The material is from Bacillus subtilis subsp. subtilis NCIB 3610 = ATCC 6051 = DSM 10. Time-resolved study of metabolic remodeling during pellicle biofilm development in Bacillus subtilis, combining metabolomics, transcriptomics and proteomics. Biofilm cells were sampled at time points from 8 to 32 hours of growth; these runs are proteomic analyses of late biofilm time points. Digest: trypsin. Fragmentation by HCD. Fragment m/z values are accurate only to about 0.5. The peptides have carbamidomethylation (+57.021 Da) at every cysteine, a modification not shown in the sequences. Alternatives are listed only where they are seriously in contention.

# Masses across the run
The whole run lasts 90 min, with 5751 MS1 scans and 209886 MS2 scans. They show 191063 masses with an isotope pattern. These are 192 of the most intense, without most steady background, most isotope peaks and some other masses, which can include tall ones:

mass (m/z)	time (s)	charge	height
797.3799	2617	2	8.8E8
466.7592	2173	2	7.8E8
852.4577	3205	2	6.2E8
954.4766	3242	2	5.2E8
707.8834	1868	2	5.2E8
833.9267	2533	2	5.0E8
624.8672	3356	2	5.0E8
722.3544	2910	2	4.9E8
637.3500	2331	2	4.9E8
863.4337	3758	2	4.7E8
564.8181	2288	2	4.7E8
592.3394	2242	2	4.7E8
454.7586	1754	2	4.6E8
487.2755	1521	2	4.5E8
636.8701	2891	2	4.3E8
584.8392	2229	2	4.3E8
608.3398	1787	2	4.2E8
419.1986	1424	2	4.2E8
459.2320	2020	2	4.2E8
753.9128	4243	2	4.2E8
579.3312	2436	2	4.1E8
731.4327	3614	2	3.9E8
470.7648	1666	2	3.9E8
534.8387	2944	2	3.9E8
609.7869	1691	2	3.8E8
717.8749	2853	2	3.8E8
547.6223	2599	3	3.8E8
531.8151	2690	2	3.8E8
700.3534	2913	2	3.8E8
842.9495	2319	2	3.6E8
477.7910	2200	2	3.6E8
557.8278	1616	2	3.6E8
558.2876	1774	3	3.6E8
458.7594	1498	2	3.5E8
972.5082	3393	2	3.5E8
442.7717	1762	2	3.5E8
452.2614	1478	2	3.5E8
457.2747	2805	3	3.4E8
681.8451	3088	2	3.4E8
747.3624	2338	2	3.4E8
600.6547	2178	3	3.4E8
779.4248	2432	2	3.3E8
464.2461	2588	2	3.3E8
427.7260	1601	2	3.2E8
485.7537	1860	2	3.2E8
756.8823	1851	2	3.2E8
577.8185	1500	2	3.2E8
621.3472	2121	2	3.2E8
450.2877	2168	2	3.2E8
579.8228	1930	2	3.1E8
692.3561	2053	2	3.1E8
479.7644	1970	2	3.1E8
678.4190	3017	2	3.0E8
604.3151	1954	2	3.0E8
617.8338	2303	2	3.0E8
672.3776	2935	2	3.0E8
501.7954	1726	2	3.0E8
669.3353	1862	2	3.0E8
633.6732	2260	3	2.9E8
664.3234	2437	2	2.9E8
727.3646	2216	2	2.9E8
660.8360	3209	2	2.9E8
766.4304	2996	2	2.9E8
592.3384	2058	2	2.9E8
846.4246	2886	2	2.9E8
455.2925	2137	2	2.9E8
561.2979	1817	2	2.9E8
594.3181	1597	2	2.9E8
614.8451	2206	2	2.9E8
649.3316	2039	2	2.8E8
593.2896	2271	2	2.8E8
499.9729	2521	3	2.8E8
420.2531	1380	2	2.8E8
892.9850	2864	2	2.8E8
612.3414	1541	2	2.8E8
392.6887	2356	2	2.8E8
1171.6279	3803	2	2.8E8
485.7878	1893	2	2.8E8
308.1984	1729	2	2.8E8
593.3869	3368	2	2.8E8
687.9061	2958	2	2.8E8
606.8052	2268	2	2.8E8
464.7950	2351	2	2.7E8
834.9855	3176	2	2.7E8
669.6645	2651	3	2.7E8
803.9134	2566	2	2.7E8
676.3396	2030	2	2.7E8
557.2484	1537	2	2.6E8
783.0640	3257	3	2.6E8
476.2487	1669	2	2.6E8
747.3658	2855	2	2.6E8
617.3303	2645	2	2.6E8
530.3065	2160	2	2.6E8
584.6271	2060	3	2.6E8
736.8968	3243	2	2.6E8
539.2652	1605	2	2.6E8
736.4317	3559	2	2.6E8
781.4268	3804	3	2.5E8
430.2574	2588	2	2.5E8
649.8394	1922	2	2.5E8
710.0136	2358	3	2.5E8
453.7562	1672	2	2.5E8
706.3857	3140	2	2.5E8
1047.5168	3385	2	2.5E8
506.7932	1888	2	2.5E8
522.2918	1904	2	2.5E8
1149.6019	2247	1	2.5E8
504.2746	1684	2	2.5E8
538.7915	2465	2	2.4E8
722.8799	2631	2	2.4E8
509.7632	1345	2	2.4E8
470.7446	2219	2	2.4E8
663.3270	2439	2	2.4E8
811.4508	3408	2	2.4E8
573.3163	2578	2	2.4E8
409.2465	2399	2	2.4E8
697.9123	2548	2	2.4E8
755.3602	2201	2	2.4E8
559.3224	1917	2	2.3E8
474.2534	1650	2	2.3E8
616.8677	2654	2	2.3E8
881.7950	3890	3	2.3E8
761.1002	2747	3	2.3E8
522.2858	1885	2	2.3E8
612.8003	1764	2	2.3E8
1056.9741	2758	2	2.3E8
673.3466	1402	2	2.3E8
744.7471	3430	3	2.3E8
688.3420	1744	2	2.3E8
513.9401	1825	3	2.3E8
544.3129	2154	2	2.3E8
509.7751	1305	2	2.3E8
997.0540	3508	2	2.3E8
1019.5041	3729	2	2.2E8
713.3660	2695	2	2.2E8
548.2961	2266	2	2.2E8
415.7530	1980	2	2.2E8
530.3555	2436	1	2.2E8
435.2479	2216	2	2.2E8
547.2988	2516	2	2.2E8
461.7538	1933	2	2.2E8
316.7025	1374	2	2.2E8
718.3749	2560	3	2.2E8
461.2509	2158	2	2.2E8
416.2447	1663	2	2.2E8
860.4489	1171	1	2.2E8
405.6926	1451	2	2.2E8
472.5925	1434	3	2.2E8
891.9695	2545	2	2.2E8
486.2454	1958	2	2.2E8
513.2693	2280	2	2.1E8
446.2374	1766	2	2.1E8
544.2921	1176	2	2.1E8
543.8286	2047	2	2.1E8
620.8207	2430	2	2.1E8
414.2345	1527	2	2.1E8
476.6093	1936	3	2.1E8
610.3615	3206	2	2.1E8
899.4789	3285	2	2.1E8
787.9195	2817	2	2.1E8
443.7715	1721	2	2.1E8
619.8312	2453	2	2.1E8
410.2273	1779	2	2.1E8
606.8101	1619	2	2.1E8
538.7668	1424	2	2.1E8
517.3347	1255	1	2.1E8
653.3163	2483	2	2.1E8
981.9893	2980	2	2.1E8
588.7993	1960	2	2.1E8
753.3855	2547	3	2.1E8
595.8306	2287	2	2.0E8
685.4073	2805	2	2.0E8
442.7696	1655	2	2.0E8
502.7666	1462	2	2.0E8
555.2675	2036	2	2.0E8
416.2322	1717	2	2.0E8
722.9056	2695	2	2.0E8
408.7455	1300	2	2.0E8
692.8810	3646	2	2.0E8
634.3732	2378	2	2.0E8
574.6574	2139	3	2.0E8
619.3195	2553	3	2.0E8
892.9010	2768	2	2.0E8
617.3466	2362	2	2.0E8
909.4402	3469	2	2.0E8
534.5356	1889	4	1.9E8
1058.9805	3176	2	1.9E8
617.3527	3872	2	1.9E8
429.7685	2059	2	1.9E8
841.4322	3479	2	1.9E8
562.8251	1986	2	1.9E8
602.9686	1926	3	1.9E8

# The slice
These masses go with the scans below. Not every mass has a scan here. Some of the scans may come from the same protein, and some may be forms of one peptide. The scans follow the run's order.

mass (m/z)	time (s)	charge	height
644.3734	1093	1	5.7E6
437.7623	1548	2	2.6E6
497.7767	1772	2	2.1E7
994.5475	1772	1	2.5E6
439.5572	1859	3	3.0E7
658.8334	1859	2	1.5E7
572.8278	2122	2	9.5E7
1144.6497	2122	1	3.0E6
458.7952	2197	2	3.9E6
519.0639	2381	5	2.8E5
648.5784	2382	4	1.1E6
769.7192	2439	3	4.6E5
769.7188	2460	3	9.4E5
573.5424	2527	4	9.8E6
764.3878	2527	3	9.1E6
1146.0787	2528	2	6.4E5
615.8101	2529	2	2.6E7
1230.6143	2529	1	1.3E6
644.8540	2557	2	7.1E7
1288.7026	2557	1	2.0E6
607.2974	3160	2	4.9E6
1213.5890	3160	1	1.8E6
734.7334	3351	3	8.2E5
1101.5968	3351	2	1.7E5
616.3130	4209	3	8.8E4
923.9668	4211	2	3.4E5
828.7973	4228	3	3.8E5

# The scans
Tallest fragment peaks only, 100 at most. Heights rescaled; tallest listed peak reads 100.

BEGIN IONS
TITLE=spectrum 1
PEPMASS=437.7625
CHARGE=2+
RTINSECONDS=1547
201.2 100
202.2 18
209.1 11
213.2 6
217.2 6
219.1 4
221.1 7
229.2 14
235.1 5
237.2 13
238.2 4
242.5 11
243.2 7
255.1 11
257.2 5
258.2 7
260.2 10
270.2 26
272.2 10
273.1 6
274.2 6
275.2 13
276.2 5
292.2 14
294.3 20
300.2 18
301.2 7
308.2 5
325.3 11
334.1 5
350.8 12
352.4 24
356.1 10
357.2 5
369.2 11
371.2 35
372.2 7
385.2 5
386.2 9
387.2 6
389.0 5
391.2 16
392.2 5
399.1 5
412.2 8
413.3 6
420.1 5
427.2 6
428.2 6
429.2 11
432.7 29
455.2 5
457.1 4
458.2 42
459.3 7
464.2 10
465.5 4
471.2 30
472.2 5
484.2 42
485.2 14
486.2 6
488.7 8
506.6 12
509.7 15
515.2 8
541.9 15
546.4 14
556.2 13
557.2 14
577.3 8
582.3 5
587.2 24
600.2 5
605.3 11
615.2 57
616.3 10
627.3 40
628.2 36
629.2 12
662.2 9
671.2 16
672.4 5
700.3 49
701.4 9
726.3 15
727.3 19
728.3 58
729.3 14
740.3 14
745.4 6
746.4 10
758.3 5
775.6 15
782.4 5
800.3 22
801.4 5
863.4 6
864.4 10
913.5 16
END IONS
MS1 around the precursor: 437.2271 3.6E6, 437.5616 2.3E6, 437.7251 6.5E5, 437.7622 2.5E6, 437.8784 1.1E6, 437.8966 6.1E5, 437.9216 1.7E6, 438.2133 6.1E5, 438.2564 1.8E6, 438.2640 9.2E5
Fragment assignments: 728.3 b6; 615.2 b5; 484.2 b4; 391.2 y3; 775.6 y6; 485.2 b4 isotope; 729.3 b6 isotope; 369.2 b3; 260.2 y2; 616.3 b5 isotope; 662.2 y5; 213.2 b2; 758.3 y6-NH3; 392.2 y3 isotope
Ranked matches:
1. VLRDMLK (likely, 80%)
Source protein: S-alkylcysteine N-acetyltransferase (snaA, O34350), if the peptide is right

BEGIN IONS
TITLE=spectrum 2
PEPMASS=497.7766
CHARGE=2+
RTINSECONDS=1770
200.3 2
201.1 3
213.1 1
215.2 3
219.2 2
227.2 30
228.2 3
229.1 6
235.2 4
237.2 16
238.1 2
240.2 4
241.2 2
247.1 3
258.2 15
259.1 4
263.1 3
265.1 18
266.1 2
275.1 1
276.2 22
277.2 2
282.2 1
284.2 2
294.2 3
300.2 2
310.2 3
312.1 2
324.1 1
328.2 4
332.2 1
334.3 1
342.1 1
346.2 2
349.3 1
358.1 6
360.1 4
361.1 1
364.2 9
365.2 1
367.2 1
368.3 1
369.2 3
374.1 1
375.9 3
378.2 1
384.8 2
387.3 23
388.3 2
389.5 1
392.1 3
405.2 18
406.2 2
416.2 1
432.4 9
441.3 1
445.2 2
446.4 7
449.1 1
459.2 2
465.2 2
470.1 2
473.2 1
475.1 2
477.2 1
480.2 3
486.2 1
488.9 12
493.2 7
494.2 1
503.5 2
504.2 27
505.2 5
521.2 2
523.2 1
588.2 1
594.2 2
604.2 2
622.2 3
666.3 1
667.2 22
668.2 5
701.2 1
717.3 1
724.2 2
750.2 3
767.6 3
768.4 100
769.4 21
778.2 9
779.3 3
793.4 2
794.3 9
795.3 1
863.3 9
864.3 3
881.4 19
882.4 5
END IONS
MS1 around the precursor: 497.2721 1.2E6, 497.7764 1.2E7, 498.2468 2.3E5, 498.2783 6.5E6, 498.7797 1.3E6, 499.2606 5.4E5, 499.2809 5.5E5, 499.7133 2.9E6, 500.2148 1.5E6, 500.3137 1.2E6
Fragment assignments: 768.4 y6; 227.2 b2; 504.2 y4; 387.3 y3-H2O; 276.2 y2; 667.2 y5; 769.4 y6 isotope; 881.4 y7; 405.2 y3; 258.2 y2-H2O; 488.9 parent-H2O++; 432.4 y7-H2O++; 863.3 y7-H2O; 668.2 y5 isotope; 505.2 y4 isotope; 882.4 y7 isotope; 328.2 b3; 310.2 b3-H2O; 388.3 y3-H2O isotope; 406.2 y3 isotope
Ranked matches:
1. LLTYVEEK (confident, 99%)
Source protein: S-alkylcysteine N-acetyltransferase (snaA, O34350)

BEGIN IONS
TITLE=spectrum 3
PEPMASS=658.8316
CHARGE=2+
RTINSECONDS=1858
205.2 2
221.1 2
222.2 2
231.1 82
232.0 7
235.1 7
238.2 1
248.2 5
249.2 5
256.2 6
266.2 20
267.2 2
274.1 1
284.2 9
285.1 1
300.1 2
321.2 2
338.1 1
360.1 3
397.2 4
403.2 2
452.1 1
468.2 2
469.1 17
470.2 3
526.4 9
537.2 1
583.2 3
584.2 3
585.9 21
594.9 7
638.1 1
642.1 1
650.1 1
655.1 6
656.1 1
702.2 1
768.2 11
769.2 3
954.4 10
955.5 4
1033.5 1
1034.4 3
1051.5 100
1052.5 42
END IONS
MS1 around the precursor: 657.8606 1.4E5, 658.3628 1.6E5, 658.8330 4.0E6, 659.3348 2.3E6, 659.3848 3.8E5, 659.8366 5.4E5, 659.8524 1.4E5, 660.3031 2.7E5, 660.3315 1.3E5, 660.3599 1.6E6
Fragment assignments: 1051.5 y8; 1052.5 y8 isotope; 585.9 y9-H2O++; 266.2 b2; 469.1 y3; 768.2 y6; 954.4 y7; 526.4 y8++; 594.9 y9++; 655.1 y5; 249.2 b2-NH3; 248.2 b2-H2O; 955.5 y7 isotope; 470.2 y3 isotope; 769.2 y6 isotope; 584.2 y4; 1034.4 y8-NH3; 338.1 y2; 656.1 y5 isotope
Ranked matches:
1. KHPWLADMYR (confident, 99%)
Source protein: S-alkylcysteine N-acetyltransferase (snaA, O34350)

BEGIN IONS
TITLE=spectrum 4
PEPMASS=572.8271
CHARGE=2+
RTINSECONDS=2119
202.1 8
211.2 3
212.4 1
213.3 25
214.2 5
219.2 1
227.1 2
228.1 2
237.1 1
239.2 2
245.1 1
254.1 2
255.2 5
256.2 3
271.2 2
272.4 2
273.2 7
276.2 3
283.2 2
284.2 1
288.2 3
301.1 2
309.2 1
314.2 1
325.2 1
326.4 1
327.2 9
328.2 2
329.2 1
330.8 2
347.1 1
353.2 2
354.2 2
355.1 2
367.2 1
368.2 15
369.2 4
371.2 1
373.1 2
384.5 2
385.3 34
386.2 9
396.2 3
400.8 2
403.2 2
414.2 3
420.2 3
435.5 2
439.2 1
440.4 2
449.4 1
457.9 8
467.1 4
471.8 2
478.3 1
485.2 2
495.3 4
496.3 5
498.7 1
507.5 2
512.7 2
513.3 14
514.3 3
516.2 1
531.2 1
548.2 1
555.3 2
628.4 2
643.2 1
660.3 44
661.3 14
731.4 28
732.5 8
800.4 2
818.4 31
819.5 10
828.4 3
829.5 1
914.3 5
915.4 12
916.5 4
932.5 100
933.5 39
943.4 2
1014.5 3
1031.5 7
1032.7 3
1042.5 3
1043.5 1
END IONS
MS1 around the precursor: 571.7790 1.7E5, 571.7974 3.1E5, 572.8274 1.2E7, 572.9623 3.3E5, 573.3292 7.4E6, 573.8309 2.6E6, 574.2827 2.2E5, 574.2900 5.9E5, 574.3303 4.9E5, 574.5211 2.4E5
Fragment assignments: 932.5 y8; 660.3 y5; 933.5 y8 isotope; 385.3 y3; 818.4 y7; 731.4 y6; 213.3 b2; 368.2 y3-NH3; 513.3 y4; 661.3 y5 isotope; 915.4 y8-NH3; 819.5 y7 isotope; 327.2 b3; 1031.5 y9; 496.3 y4-NH3; 916.5 y8-NH3 isotope; 495.3 y4-H2O; 369.2 y3-NH3 isotope; 1032.7 y9 isotope; 514.3 y4 isotope; 414.2 b4; 396.2 b4-H2O; 288.2 y2; 1014.5 y9-NH3; 800.4 y7-H2O
Ranked matches:
1. LVNSAFQPIR (confident, 99%)
Source protein: S-alkylcysteine N-acetyltransferase (snaA, O34350)

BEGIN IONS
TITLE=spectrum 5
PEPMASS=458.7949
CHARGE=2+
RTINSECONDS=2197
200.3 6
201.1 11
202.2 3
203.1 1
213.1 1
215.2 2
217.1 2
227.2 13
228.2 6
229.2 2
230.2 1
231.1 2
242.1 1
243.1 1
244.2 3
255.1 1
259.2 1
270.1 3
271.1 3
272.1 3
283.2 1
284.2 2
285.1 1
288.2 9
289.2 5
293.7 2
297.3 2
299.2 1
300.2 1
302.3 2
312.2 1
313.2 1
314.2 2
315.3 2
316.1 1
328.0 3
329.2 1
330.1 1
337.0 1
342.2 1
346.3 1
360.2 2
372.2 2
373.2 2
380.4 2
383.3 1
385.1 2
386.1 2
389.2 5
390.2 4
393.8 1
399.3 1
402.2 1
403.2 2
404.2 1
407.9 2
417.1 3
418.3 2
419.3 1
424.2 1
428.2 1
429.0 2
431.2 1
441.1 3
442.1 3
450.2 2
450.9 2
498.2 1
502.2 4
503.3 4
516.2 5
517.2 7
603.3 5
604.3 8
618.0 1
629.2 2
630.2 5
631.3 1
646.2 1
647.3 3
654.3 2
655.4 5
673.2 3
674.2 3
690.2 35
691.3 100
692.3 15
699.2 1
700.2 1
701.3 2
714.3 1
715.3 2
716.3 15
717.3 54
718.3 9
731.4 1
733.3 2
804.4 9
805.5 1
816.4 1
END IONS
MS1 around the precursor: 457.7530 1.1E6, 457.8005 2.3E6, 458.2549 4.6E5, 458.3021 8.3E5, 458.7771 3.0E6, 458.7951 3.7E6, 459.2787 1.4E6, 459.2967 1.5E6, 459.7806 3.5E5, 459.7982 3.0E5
Fragment assignments: 690.2 y6; 227.2 b2; 288.2 y2; 603.3 y5; 389.2 y3; 502.2 y4; 271.1 y2-NH3; 270.1 y2-H2O
Ranked matches:
1. LISTITIR (probable, 90%)
Source protein: S-alkylcysteine N-acetyltransferase (snaA, O34350)

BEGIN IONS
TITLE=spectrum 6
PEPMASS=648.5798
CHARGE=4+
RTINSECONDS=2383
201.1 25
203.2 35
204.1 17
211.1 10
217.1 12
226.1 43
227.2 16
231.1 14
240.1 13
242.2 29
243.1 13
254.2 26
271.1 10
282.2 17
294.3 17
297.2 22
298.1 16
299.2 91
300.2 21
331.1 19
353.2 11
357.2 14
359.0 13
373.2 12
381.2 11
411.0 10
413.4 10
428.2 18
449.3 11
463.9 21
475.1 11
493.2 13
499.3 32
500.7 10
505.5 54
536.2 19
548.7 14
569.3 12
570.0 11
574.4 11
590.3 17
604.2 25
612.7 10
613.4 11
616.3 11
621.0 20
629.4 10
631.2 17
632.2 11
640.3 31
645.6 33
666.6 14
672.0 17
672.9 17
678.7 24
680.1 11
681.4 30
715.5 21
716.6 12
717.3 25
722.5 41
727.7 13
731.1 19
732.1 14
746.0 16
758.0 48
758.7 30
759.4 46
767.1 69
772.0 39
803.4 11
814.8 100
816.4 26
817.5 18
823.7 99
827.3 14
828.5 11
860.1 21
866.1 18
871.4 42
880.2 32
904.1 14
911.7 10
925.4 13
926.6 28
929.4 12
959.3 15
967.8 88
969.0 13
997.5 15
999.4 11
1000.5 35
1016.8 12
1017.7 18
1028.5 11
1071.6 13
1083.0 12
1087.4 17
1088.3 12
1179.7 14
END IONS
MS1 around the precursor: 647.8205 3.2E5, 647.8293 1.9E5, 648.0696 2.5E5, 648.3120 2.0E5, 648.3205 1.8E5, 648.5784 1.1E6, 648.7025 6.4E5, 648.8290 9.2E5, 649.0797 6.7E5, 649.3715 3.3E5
Fragment assignments: 967.8 y17++; 1000.5 y9; 645.6 y17+++; 640.3 b6-H2O; 681.4 y12++; 816.4 y7; 717.3 y6; 604.2 y5; 428.2 b4; 817.5 y7 isotope; 1087.4 y10; 746.0 y13++; 1088.3 y10 isotope; 475.1 y4; 612.7 y11++
Ranked matches:
1. ADIQMVSENIEHHSAIVLERDGK (confident, 99%)
Source protein: S-alkylcysteine N-acetyltransferase (snaA, O34350)

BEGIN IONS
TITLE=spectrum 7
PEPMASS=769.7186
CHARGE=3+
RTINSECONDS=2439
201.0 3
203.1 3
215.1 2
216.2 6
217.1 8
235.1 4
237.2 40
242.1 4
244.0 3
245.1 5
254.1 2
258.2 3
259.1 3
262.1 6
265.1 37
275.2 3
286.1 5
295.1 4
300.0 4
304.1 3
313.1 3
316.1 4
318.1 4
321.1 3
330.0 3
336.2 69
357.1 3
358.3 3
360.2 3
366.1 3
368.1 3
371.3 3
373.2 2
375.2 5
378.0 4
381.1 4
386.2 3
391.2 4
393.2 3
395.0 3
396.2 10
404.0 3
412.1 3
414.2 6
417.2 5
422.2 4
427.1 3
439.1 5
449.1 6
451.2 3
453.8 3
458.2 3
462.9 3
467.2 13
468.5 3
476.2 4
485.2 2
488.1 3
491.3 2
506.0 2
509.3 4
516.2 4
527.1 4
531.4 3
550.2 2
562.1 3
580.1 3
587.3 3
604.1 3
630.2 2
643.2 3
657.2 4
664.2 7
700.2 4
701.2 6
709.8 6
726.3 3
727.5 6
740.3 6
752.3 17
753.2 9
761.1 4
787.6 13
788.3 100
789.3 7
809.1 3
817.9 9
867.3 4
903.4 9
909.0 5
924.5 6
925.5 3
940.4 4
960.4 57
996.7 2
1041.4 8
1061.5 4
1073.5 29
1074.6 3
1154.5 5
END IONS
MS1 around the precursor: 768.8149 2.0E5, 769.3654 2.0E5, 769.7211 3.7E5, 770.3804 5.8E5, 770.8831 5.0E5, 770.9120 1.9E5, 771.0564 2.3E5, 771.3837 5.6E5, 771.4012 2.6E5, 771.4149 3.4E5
Fragment assignments: 752.3 b13-H2O++ or b13-NH3++; 787.6 y7; 817.9 y14++; 924.5 y8; 417.2 y3; 1061.5 y9; 925.5 y8 isotope; 304.1 y2
Ranked matches:
1. ADIQM[Oxidation]VSENIEHHSAIVLER (probable, 90%)
Source protein: S-alkylcysteine N-acetyltransferase (snaA, O34350)

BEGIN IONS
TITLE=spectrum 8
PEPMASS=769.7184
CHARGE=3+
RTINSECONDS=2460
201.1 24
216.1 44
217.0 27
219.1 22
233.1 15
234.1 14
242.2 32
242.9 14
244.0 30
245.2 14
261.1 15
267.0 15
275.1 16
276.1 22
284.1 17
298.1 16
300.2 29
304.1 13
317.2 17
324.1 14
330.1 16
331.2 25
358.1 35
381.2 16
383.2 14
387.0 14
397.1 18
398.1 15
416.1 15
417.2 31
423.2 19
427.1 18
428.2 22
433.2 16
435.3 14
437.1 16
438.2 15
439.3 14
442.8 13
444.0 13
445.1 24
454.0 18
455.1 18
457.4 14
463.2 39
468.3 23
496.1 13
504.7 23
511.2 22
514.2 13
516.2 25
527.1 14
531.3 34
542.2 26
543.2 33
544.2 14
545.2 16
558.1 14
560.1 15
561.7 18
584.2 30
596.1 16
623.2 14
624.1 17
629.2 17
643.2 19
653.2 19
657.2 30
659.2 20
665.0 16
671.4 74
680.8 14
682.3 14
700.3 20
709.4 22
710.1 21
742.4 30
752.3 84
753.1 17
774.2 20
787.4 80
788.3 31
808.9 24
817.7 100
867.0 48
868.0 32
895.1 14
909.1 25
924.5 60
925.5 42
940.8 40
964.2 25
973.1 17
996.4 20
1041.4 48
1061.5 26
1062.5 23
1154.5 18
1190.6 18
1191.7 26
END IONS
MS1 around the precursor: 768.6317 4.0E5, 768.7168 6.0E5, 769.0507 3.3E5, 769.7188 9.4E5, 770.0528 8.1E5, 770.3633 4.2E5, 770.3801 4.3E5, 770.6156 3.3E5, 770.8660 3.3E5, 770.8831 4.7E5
The same precursor as scan 7 and at about the same time. Shared peaks include scan 7's y2, y3, y7, y8, y9 and y14++.
Fragment assignments: 817.7 y14++; 787.4 y7; 924.5 y8; 867.0 y15++; 925.5 y8 isotope; 940.8 y16++; 531.3 y9++; 417.2 y3; 788.3 y7 isotope; 300.2 b3; 1061.5 y9; 516.2 y4; 709.4 y12++; 428.2 b4; 774.2 y13++; 1190.6 y10; 624.1 b11++; 629.2 y5; 596.1 y10++; 304.1 y2
Ranked matches:
1. ADIQM[Oxidation]VSENIEHHSAIVLER (confident, 99%)
Source protein: S-alkylcysteine N-acetyltransferase (snaA, O34350)

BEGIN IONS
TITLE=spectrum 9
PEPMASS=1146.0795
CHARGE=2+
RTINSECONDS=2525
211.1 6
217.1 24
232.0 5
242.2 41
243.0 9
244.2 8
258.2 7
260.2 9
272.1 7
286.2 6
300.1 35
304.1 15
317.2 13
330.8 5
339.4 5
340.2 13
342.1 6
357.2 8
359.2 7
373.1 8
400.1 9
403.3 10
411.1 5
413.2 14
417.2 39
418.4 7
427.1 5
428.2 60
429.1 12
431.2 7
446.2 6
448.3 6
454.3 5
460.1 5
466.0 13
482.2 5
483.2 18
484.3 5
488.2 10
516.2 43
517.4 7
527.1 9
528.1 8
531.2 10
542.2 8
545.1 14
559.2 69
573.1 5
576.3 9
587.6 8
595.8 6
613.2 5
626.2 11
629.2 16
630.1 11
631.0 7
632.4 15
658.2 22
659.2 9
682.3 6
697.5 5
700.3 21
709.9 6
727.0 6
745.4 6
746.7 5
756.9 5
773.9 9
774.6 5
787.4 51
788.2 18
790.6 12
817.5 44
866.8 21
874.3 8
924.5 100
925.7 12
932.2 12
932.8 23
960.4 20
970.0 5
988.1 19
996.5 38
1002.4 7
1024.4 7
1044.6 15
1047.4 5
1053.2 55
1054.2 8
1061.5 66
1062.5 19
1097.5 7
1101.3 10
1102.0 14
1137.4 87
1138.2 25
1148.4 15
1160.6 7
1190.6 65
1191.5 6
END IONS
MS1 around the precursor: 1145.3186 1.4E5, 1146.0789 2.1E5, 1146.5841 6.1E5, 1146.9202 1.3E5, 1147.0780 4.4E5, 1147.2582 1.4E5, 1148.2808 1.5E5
Relative to scan 8, this peptide measures about 15.99 Da lighter. Shared peaks include that scan's y7, y8, y9, y10, y10++, y13++, y14++ and y15++.
Fragment assignments: 924.5 y8; 1137.4 parent-H2O++; 559.2 b5; 1061.5 y9; 1190.6 y10; 428.2 b4; 1053.2 y18++; 787.4 y7; 817.5 y14++; 516.2 y4; 417.2 y3; 996.5 y17++; 300.1 b3; 658.2 b6; 700.3 y6; 866.8 y15++; 960.4 a9; 1062.5 y9 isotope; 788.2 y7 isotope; 629.2 y5; 304.1 y2; 925.7 y8 isotope; 429.1 b4 isotope; 531.2 a5; 400.1 a4 or y3-NH3; 659.2 b6 isotope; 773.9 y13++; 874.3 b8; 542.2 b5-NH3; 418.4 y3 isotope; 517.4 y4 isotope; 272.1 a3; 1191.5 y10 isotope; 745.4 b7; 595.8 y10++; 682.3 y6-H2O; 411.1 b4-NH3
Ranked matches:
1. ADIQMVSENIEHHSAIVLER (confident, 99%)
Source protein: S-alkylcysteine N-acetyltransferase (snaA, O34350)

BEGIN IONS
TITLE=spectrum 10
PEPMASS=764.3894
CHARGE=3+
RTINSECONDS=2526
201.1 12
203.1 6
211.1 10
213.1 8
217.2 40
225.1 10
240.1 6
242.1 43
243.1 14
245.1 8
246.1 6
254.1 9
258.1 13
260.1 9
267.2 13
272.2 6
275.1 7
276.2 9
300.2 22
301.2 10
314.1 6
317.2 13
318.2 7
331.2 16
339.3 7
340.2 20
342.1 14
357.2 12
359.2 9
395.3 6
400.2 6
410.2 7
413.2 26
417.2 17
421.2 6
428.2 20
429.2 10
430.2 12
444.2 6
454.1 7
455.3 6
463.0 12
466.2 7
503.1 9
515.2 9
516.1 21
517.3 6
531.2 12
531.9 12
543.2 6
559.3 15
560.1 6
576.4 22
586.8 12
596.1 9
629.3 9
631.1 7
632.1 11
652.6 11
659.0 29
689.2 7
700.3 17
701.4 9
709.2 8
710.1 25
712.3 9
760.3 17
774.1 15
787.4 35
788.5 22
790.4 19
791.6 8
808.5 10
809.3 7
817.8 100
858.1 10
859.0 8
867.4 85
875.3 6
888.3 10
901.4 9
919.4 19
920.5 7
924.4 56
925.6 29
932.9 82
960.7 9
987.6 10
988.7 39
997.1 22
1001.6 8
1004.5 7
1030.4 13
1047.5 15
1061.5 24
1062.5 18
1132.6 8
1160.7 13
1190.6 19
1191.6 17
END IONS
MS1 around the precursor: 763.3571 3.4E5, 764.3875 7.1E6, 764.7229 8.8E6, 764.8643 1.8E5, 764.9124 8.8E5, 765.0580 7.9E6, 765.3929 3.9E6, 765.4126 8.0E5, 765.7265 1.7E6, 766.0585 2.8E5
The same neutral mass as scan 9, in a different charge state and at about the same time. The peaks in common include scan 9's y6, y7, y8, y9, y10, y10++, y13++ and y14++.
Fragment assignments: 817.8 y14++; 867.4 y15++; 932.9 y16++; 924.4 y8; 988.7 b9; 787.4 y7; 1061.5 y9; 300.2 b3; 788.5 y7 isotope; 516.1 y4; 428.2 b4; 1190.6 y10; 1062.5 y9 isotope; 1191.6 y10 isotope; 700.3 y6; 417.2 y3; 774.1 y13++; 559.3 b5; 652.6 y11++; 888.3 b16++; 596.1 y10++; 629.3 y5; 701.4 y6 isotope; 410.2 b4-H2O; 272.2 a3; 560.1 b5 isotope; 517.3 y4 isotope
Ranked matches:
1. ADIQMVSENIEHHSAIVLER (confident, 99%)
Source protein: S-alkylcysteine N-acetyltransferase (snaA, O34350)

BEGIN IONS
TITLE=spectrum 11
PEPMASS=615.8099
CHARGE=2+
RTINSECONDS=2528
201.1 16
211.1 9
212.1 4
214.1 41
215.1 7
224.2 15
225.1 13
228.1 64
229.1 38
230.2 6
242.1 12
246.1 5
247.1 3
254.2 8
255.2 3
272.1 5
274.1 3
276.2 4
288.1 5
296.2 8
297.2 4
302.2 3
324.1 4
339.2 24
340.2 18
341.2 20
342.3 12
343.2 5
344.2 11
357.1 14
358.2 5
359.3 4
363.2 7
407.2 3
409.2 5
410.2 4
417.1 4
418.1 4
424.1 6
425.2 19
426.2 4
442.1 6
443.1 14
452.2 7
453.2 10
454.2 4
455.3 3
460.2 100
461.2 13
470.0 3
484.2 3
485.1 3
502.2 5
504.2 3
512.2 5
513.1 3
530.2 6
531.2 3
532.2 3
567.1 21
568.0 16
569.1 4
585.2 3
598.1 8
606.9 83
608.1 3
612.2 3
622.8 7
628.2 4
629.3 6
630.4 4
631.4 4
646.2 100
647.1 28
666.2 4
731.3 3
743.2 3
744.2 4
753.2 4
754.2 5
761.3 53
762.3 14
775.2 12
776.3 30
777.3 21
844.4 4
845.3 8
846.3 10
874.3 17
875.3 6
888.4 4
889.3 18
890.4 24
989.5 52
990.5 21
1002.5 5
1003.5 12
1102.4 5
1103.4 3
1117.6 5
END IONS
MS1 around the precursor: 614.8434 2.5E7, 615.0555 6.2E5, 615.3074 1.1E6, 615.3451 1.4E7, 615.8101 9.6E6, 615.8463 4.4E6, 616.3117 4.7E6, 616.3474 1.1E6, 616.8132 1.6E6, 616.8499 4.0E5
Fragment assignments: 646.2 y5; 460.2 y4; 606.9 parent-H2O++; 761.3 y6; 989.5 y8; 214.1 a2; 647.1 y5 isotope; 339.2 b3-H2O; 567.1 b5-H2O; 990.5 y8 isotope; 874.3 y7; 224.2 b2-H2O; 443.1 y4-NH3; 357.1 b3; 762.3 y6 isotope; 461.2 y4 isotope; 242.1 b2; 453.2 b4-NH3; 363.2 y3; 452.2 b4-H2O; 629.3 y5-NH3; 875.3 y7 isotope; 358.2 b3 isotope; 1102.4 y9; 753.2 b6-H2O; 628.2 y5-H2O; 276.2 y2; 1103.4 y9 isotope; 585.2 b5
Ranked matches:
1. QLDIDWPSTR (confident, 99%)
Source protein: S-alkylcysteine N-acetyltransferase (snaA, O34350)

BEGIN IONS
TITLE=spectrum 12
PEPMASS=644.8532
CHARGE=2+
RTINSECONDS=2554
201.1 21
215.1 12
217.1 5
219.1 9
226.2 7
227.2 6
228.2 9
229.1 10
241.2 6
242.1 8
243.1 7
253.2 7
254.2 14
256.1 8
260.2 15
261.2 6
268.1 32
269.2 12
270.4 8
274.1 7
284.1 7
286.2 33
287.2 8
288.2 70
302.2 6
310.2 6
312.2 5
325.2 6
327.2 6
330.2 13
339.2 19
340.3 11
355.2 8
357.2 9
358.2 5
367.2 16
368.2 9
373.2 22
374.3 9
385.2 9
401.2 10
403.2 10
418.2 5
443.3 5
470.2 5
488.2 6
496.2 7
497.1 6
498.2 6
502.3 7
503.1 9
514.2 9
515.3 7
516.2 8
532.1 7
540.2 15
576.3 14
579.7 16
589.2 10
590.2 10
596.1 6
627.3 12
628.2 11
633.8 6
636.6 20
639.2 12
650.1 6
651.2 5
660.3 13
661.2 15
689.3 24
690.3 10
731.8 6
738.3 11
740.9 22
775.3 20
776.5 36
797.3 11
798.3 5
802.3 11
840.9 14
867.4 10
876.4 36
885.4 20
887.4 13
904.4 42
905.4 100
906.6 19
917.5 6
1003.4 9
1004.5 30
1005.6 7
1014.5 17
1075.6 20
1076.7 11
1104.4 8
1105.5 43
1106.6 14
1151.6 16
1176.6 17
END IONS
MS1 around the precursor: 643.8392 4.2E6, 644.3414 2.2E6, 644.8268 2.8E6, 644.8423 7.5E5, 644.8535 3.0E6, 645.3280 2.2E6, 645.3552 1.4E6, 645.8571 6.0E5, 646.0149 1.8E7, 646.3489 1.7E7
Fragment assignments: 904.4 y8; 286.2 b3; 268.1 b3-H2O; 373.2 y3; 775.3 y7; 367.2 b4-H2O; 260.2 y2; 660.3 y6; 887.4 y8-NH3; 589.2 y5; 514.2 b5; 385.2 b4; 1003.4 y9; 357.2 a4; 242.1 y2-H2O; 1104.4 y10; 355.2 y3-H2O; 502.3 y4; 496.2 b5-H2O
Ranked matches:
1. LATVEDASELLK (confident, 99%)
Source protein: S-alkylcysteine N-acetyltransferase (snaA, O34350)

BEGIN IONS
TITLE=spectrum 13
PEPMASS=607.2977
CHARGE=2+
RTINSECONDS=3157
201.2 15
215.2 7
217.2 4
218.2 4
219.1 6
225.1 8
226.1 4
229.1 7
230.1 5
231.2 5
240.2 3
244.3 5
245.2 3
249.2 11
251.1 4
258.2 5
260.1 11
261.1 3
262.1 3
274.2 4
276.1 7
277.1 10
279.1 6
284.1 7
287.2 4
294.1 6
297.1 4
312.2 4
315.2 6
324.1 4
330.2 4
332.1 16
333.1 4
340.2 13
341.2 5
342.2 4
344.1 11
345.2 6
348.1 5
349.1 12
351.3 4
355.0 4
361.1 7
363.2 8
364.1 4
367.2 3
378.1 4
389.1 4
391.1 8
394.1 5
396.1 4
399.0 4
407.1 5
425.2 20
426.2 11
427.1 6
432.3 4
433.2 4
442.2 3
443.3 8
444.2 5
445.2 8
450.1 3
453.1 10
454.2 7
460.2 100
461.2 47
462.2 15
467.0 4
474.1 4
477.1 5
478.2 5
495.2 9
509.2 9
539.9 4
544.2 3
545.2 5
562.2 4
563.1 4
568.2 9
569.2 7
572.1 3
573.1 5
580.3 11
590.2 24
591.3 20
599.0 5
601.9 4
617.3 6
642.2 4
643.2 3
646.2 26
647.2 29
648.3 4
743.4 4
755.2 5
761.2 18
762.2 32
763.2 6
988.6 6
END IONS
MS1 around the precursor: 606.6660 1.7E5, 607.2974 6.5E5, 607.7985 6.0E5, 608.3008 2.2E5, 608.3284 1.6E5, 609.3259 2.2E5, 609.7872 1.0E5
Compared with scan 11, the neutral mass is about 17.02 Da lighter. Recurring here: that scan's y2, y3, y4, y5 and y6. Shifted by that mass: that scan's b2 to 225.1, b3 to 340.2, b5 to 568.2.
Fragment assignments: 460.2 y4; 646.2 y5; 425.2 a4; 761.2 y6; 340.2 b3; 453.1 b4; 495.2 y8++; 568.2 b5; 363.2 y3; 225.1 b2; 276.1 y2; 312.2 a3; 442.2 y4-H2O
Ranked matches:
1. [Gln->pyro-Glu]-QLDIDWPSTR (confident, 99%)
Source protein: S-alkylcysteine N-acetyltransferase (snaA, O34350)

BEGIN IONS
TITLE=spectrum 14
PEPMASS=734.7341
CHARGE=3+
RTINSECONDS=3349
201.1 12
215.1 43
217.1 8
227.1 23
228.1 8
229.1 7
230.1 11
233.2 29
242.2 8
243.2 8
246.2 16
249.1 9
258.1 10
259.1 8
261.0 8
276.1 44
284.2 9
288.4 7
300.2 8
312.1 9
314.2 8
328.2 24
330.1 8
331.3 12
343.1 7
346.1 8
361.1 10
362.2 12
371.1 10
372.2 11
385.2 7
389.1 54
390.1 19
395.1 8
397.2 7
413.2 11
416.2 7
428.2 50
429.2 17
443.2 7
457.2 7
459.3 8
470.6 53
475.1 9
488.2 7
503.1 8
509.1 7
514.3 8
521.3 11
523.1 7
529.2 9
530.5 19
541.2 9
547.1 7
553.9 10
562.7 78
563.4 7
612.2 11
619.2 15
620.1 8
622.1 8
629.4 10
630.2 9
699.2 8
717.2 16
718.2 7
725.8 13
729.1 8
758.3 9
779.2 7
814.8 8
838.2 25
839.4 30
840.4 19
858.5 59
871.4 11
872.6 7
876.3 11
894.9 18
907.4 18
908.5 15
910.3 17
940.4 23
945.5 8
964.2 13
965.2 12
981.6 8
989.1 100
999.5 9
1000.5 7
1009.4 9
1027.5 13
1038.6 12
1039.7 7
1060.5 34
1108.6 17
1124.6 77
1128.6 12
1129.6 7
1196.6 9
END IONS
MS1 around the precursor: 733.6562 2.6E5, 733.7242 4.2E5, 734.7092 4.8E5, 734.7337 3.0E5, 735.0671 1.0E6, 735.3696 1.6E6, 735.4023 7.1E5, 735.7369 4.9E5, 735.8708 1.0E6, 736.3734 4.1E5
Fragment assignments: 1124.6 b10-H2O; 428.2 y4; 215.1 y4++; 1060.5 y9; 838.2 y14++; 227.1 b2; 894.9 y15++; 429.2 y4 isotope; 331.3 y3; 629.4 b6; 529.2 y5; 217.1 y2-NH3; 314.2 b3; 397.2 b4-H2O
Ranked matches:
1. LISTITIRFPWESETPPSK (confident, 99%)
Source protein: S-alkylcysteine N-acetyltransferase (snaA, O34350)

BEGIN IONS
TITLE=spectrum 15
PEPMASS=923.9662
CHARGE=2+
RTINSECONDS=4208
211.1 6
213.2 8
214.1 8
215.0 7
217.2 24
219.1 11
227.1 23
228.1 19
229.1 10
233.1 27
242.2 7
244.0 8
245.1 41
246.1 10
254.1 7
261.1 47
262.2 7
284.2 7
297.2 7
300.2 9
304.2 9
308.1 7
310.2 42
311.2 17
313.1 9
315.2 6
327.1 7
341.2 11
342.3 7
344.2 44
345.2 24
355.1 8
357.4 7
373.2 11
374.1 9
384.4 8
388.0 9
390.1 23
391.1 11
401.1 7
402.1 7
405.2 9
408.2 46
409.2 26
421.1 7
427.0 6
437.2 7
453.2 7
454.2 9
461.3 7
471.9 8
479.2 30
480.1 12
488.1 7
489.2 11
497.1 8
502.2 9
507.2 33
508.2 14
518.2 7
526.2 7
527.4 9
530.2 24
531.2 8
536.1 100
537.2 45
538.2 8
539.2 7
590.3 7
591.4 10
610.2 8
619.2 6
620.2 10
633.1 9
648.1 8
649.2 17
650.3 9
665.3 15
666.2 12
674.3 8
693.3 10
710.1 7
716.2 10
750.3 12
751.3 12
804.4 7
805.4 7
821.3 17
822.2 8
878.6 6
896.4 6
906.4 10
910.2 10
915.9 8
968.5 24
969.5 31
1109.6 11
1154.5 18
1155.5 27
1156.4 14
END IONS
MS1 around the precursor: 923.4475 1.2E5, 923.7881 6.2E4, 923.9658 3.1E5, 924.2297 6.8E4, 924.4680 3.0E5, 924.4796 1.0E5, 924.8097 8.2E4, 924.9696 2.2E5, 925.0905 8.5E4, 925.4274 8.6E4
Fragment assignments: 536.1 y4; 261.1 b2; 408.2 b3; 537.2 y4 isotope; 310.2 y2; 507.2 b4; 479.2 a4; 233.1 a2; 968.5 y8; 390.1 b3-H2O; 1154.5 y9; 649.2 y5; 821.3 y7; 665.3 a5; 508.2 b4 isotope; 750.3 y6; 489.2 b4-H2O; 693.3 b5; 650.3 y5 isotope; 822.2 y7 isotope; 804.4 y7-NH3; 421.1 y3-H2O; 518.2 y4-H2O
Ranked matches:
1. YPFVWWFATLPEYK (confident, 99%)
Source protein: S-alkylcysteine N-acetyltransferase (snaA, O34350)

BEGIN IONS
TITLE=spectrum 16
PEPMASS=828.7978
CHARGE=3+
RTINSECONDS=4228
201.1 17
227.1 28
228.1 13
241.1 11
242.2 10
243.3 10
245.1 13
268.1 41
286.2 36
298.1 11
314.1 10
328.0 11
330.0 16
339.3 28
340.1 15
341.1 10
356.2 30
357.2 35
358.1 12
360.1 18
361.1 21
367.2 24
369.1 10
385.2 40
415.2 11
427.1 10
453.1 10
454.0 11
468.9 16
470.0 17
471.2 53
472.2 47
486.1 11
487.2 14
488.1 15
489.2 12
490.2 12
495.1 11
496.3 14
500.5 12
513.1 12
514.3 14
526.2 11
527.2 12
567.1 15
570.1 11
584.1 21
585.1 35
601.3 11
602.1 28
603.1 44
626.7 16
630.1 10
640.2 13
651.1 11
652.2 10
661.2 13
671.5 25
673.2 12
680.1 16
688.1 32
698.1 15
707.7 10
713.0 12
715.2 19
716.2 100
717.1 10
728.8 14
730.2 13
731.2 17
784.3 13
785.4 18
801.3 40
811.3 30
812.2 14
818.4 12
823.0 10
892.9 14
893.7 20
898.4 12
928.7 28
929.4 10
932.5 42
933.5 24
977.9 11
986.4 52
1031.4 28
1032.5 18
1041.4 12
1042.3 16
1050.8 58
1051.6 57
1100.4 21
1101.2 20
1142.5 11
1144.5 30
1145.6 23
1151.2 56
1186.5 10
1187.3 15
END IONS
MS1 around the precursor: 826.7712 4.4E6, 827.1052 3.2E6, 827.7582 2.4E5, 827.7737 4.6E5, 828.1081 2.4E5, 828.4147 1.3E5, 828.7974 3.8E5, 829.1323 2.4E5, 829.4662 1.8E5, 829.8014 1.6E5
Fragment assignments: 1050.8 y18++ or b19++; 986.4 b18++ or y17++; 932.5 y8; 268.1 b3-H2O; 385.2 y3 or b4; 286.2 b3; 1144.5 y10; 928.7 y16++; 367.2 b4-H2O or y3-H2O; 933.5 y8 isotope; 1145.6 y10 isotope; 1100.4 y19++; 892.9 y15++; 514.3 b5; 496.3 b5-H2O or y4-NH3; 818.4 y7; 898.4 b9-H2O; 601.3 a6; 1142.5 b11
Ranked matches:
1. LATVEDASELLK[Butyryl]LVNSAFQPIR (likely, 70%)
Source protein: S-alkylcysteine N-acetyltransferase (snaA, O34350), if the peptide is right

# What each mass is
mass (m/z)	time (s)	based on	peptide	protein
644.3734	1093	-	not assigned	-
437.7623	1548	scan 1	VLRDMLK (uncertain)	snaA, if the peptide is right
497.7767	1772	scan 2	LLTYVEEK	snaA
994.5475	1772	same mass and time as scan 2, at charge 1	LLTYVEEK	snaA
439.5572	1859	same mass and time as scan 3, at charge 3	KHPWLADMYR	snaA
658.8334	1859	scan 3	KHPWLADMYR	snaA
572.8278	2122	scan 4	LVNSAFQPIR	snaA
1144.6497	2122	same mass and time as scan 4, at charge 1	LVNSAFQPIR	snaA
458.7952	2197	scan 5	LISTITIR	snaA
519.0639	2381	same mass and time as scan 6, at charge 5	ADIQMVSENIEHHSAIVLERDGK	snaA
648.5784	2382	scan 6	ADIQMVSENIEHHSAIVLERDGK	snaA
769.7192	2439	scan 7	ADIQM[Oxidation]VSENIEHHSAIVLER	snaA
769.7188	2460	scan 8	ADIQM[Oxidation]VSENIEHHSAIVLER	snaA
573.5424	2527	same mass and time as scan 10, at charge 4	ADIQMVSENIEHHSAIVLER	snaA
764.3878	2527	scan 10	ADIQMVSENIEHHSAIVLER	snaA
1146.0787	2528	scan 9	ADIQMVSENIEHHSAIVLER	snaA
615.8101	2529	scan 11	QLDIDWPSTR	snaA
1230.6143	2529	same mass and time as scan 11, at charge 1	QLDIDWPSTR	snaA
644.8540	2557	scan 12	LATVEDASELLK	snaA
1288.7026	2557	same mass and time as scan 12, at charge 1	LATVEDASELLK	snaA
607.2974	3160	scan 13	[Gln->pyro-Glu]-QLDIDWPSTR	snaA
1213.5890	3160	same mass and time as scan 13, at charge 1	[Gln->pyro-Glu]-QLDIDWPSTR	snaA
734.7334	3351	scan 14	LISTITIRFPWESETPPSK	snaA
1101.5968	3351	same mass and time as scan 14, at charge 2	LISTITIRFPWESETPPSK	snaA
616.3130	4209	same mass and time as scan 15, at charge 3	YPFVWWFATLPEYK	snaA
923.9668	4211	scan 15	YPFVWWFATLPEYK	snaA
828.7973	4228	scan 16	LATVEDASELLK[Butyryl]LVNSAFQPIR (uncertain)	snaA, if the peptide is right

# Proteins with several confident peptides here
- Scans 2, 3, 4, 5, 6, 7, 8, 9, 10, 11, 12, 13, 14 and 15: 10 peptides of S-alkylcysteine N-acetyltransferase (snaA, O34350). These scans cover residues 8-95, 103-110 and 129-138 of its 178 residues. Scans 1 and 16 may belong here too.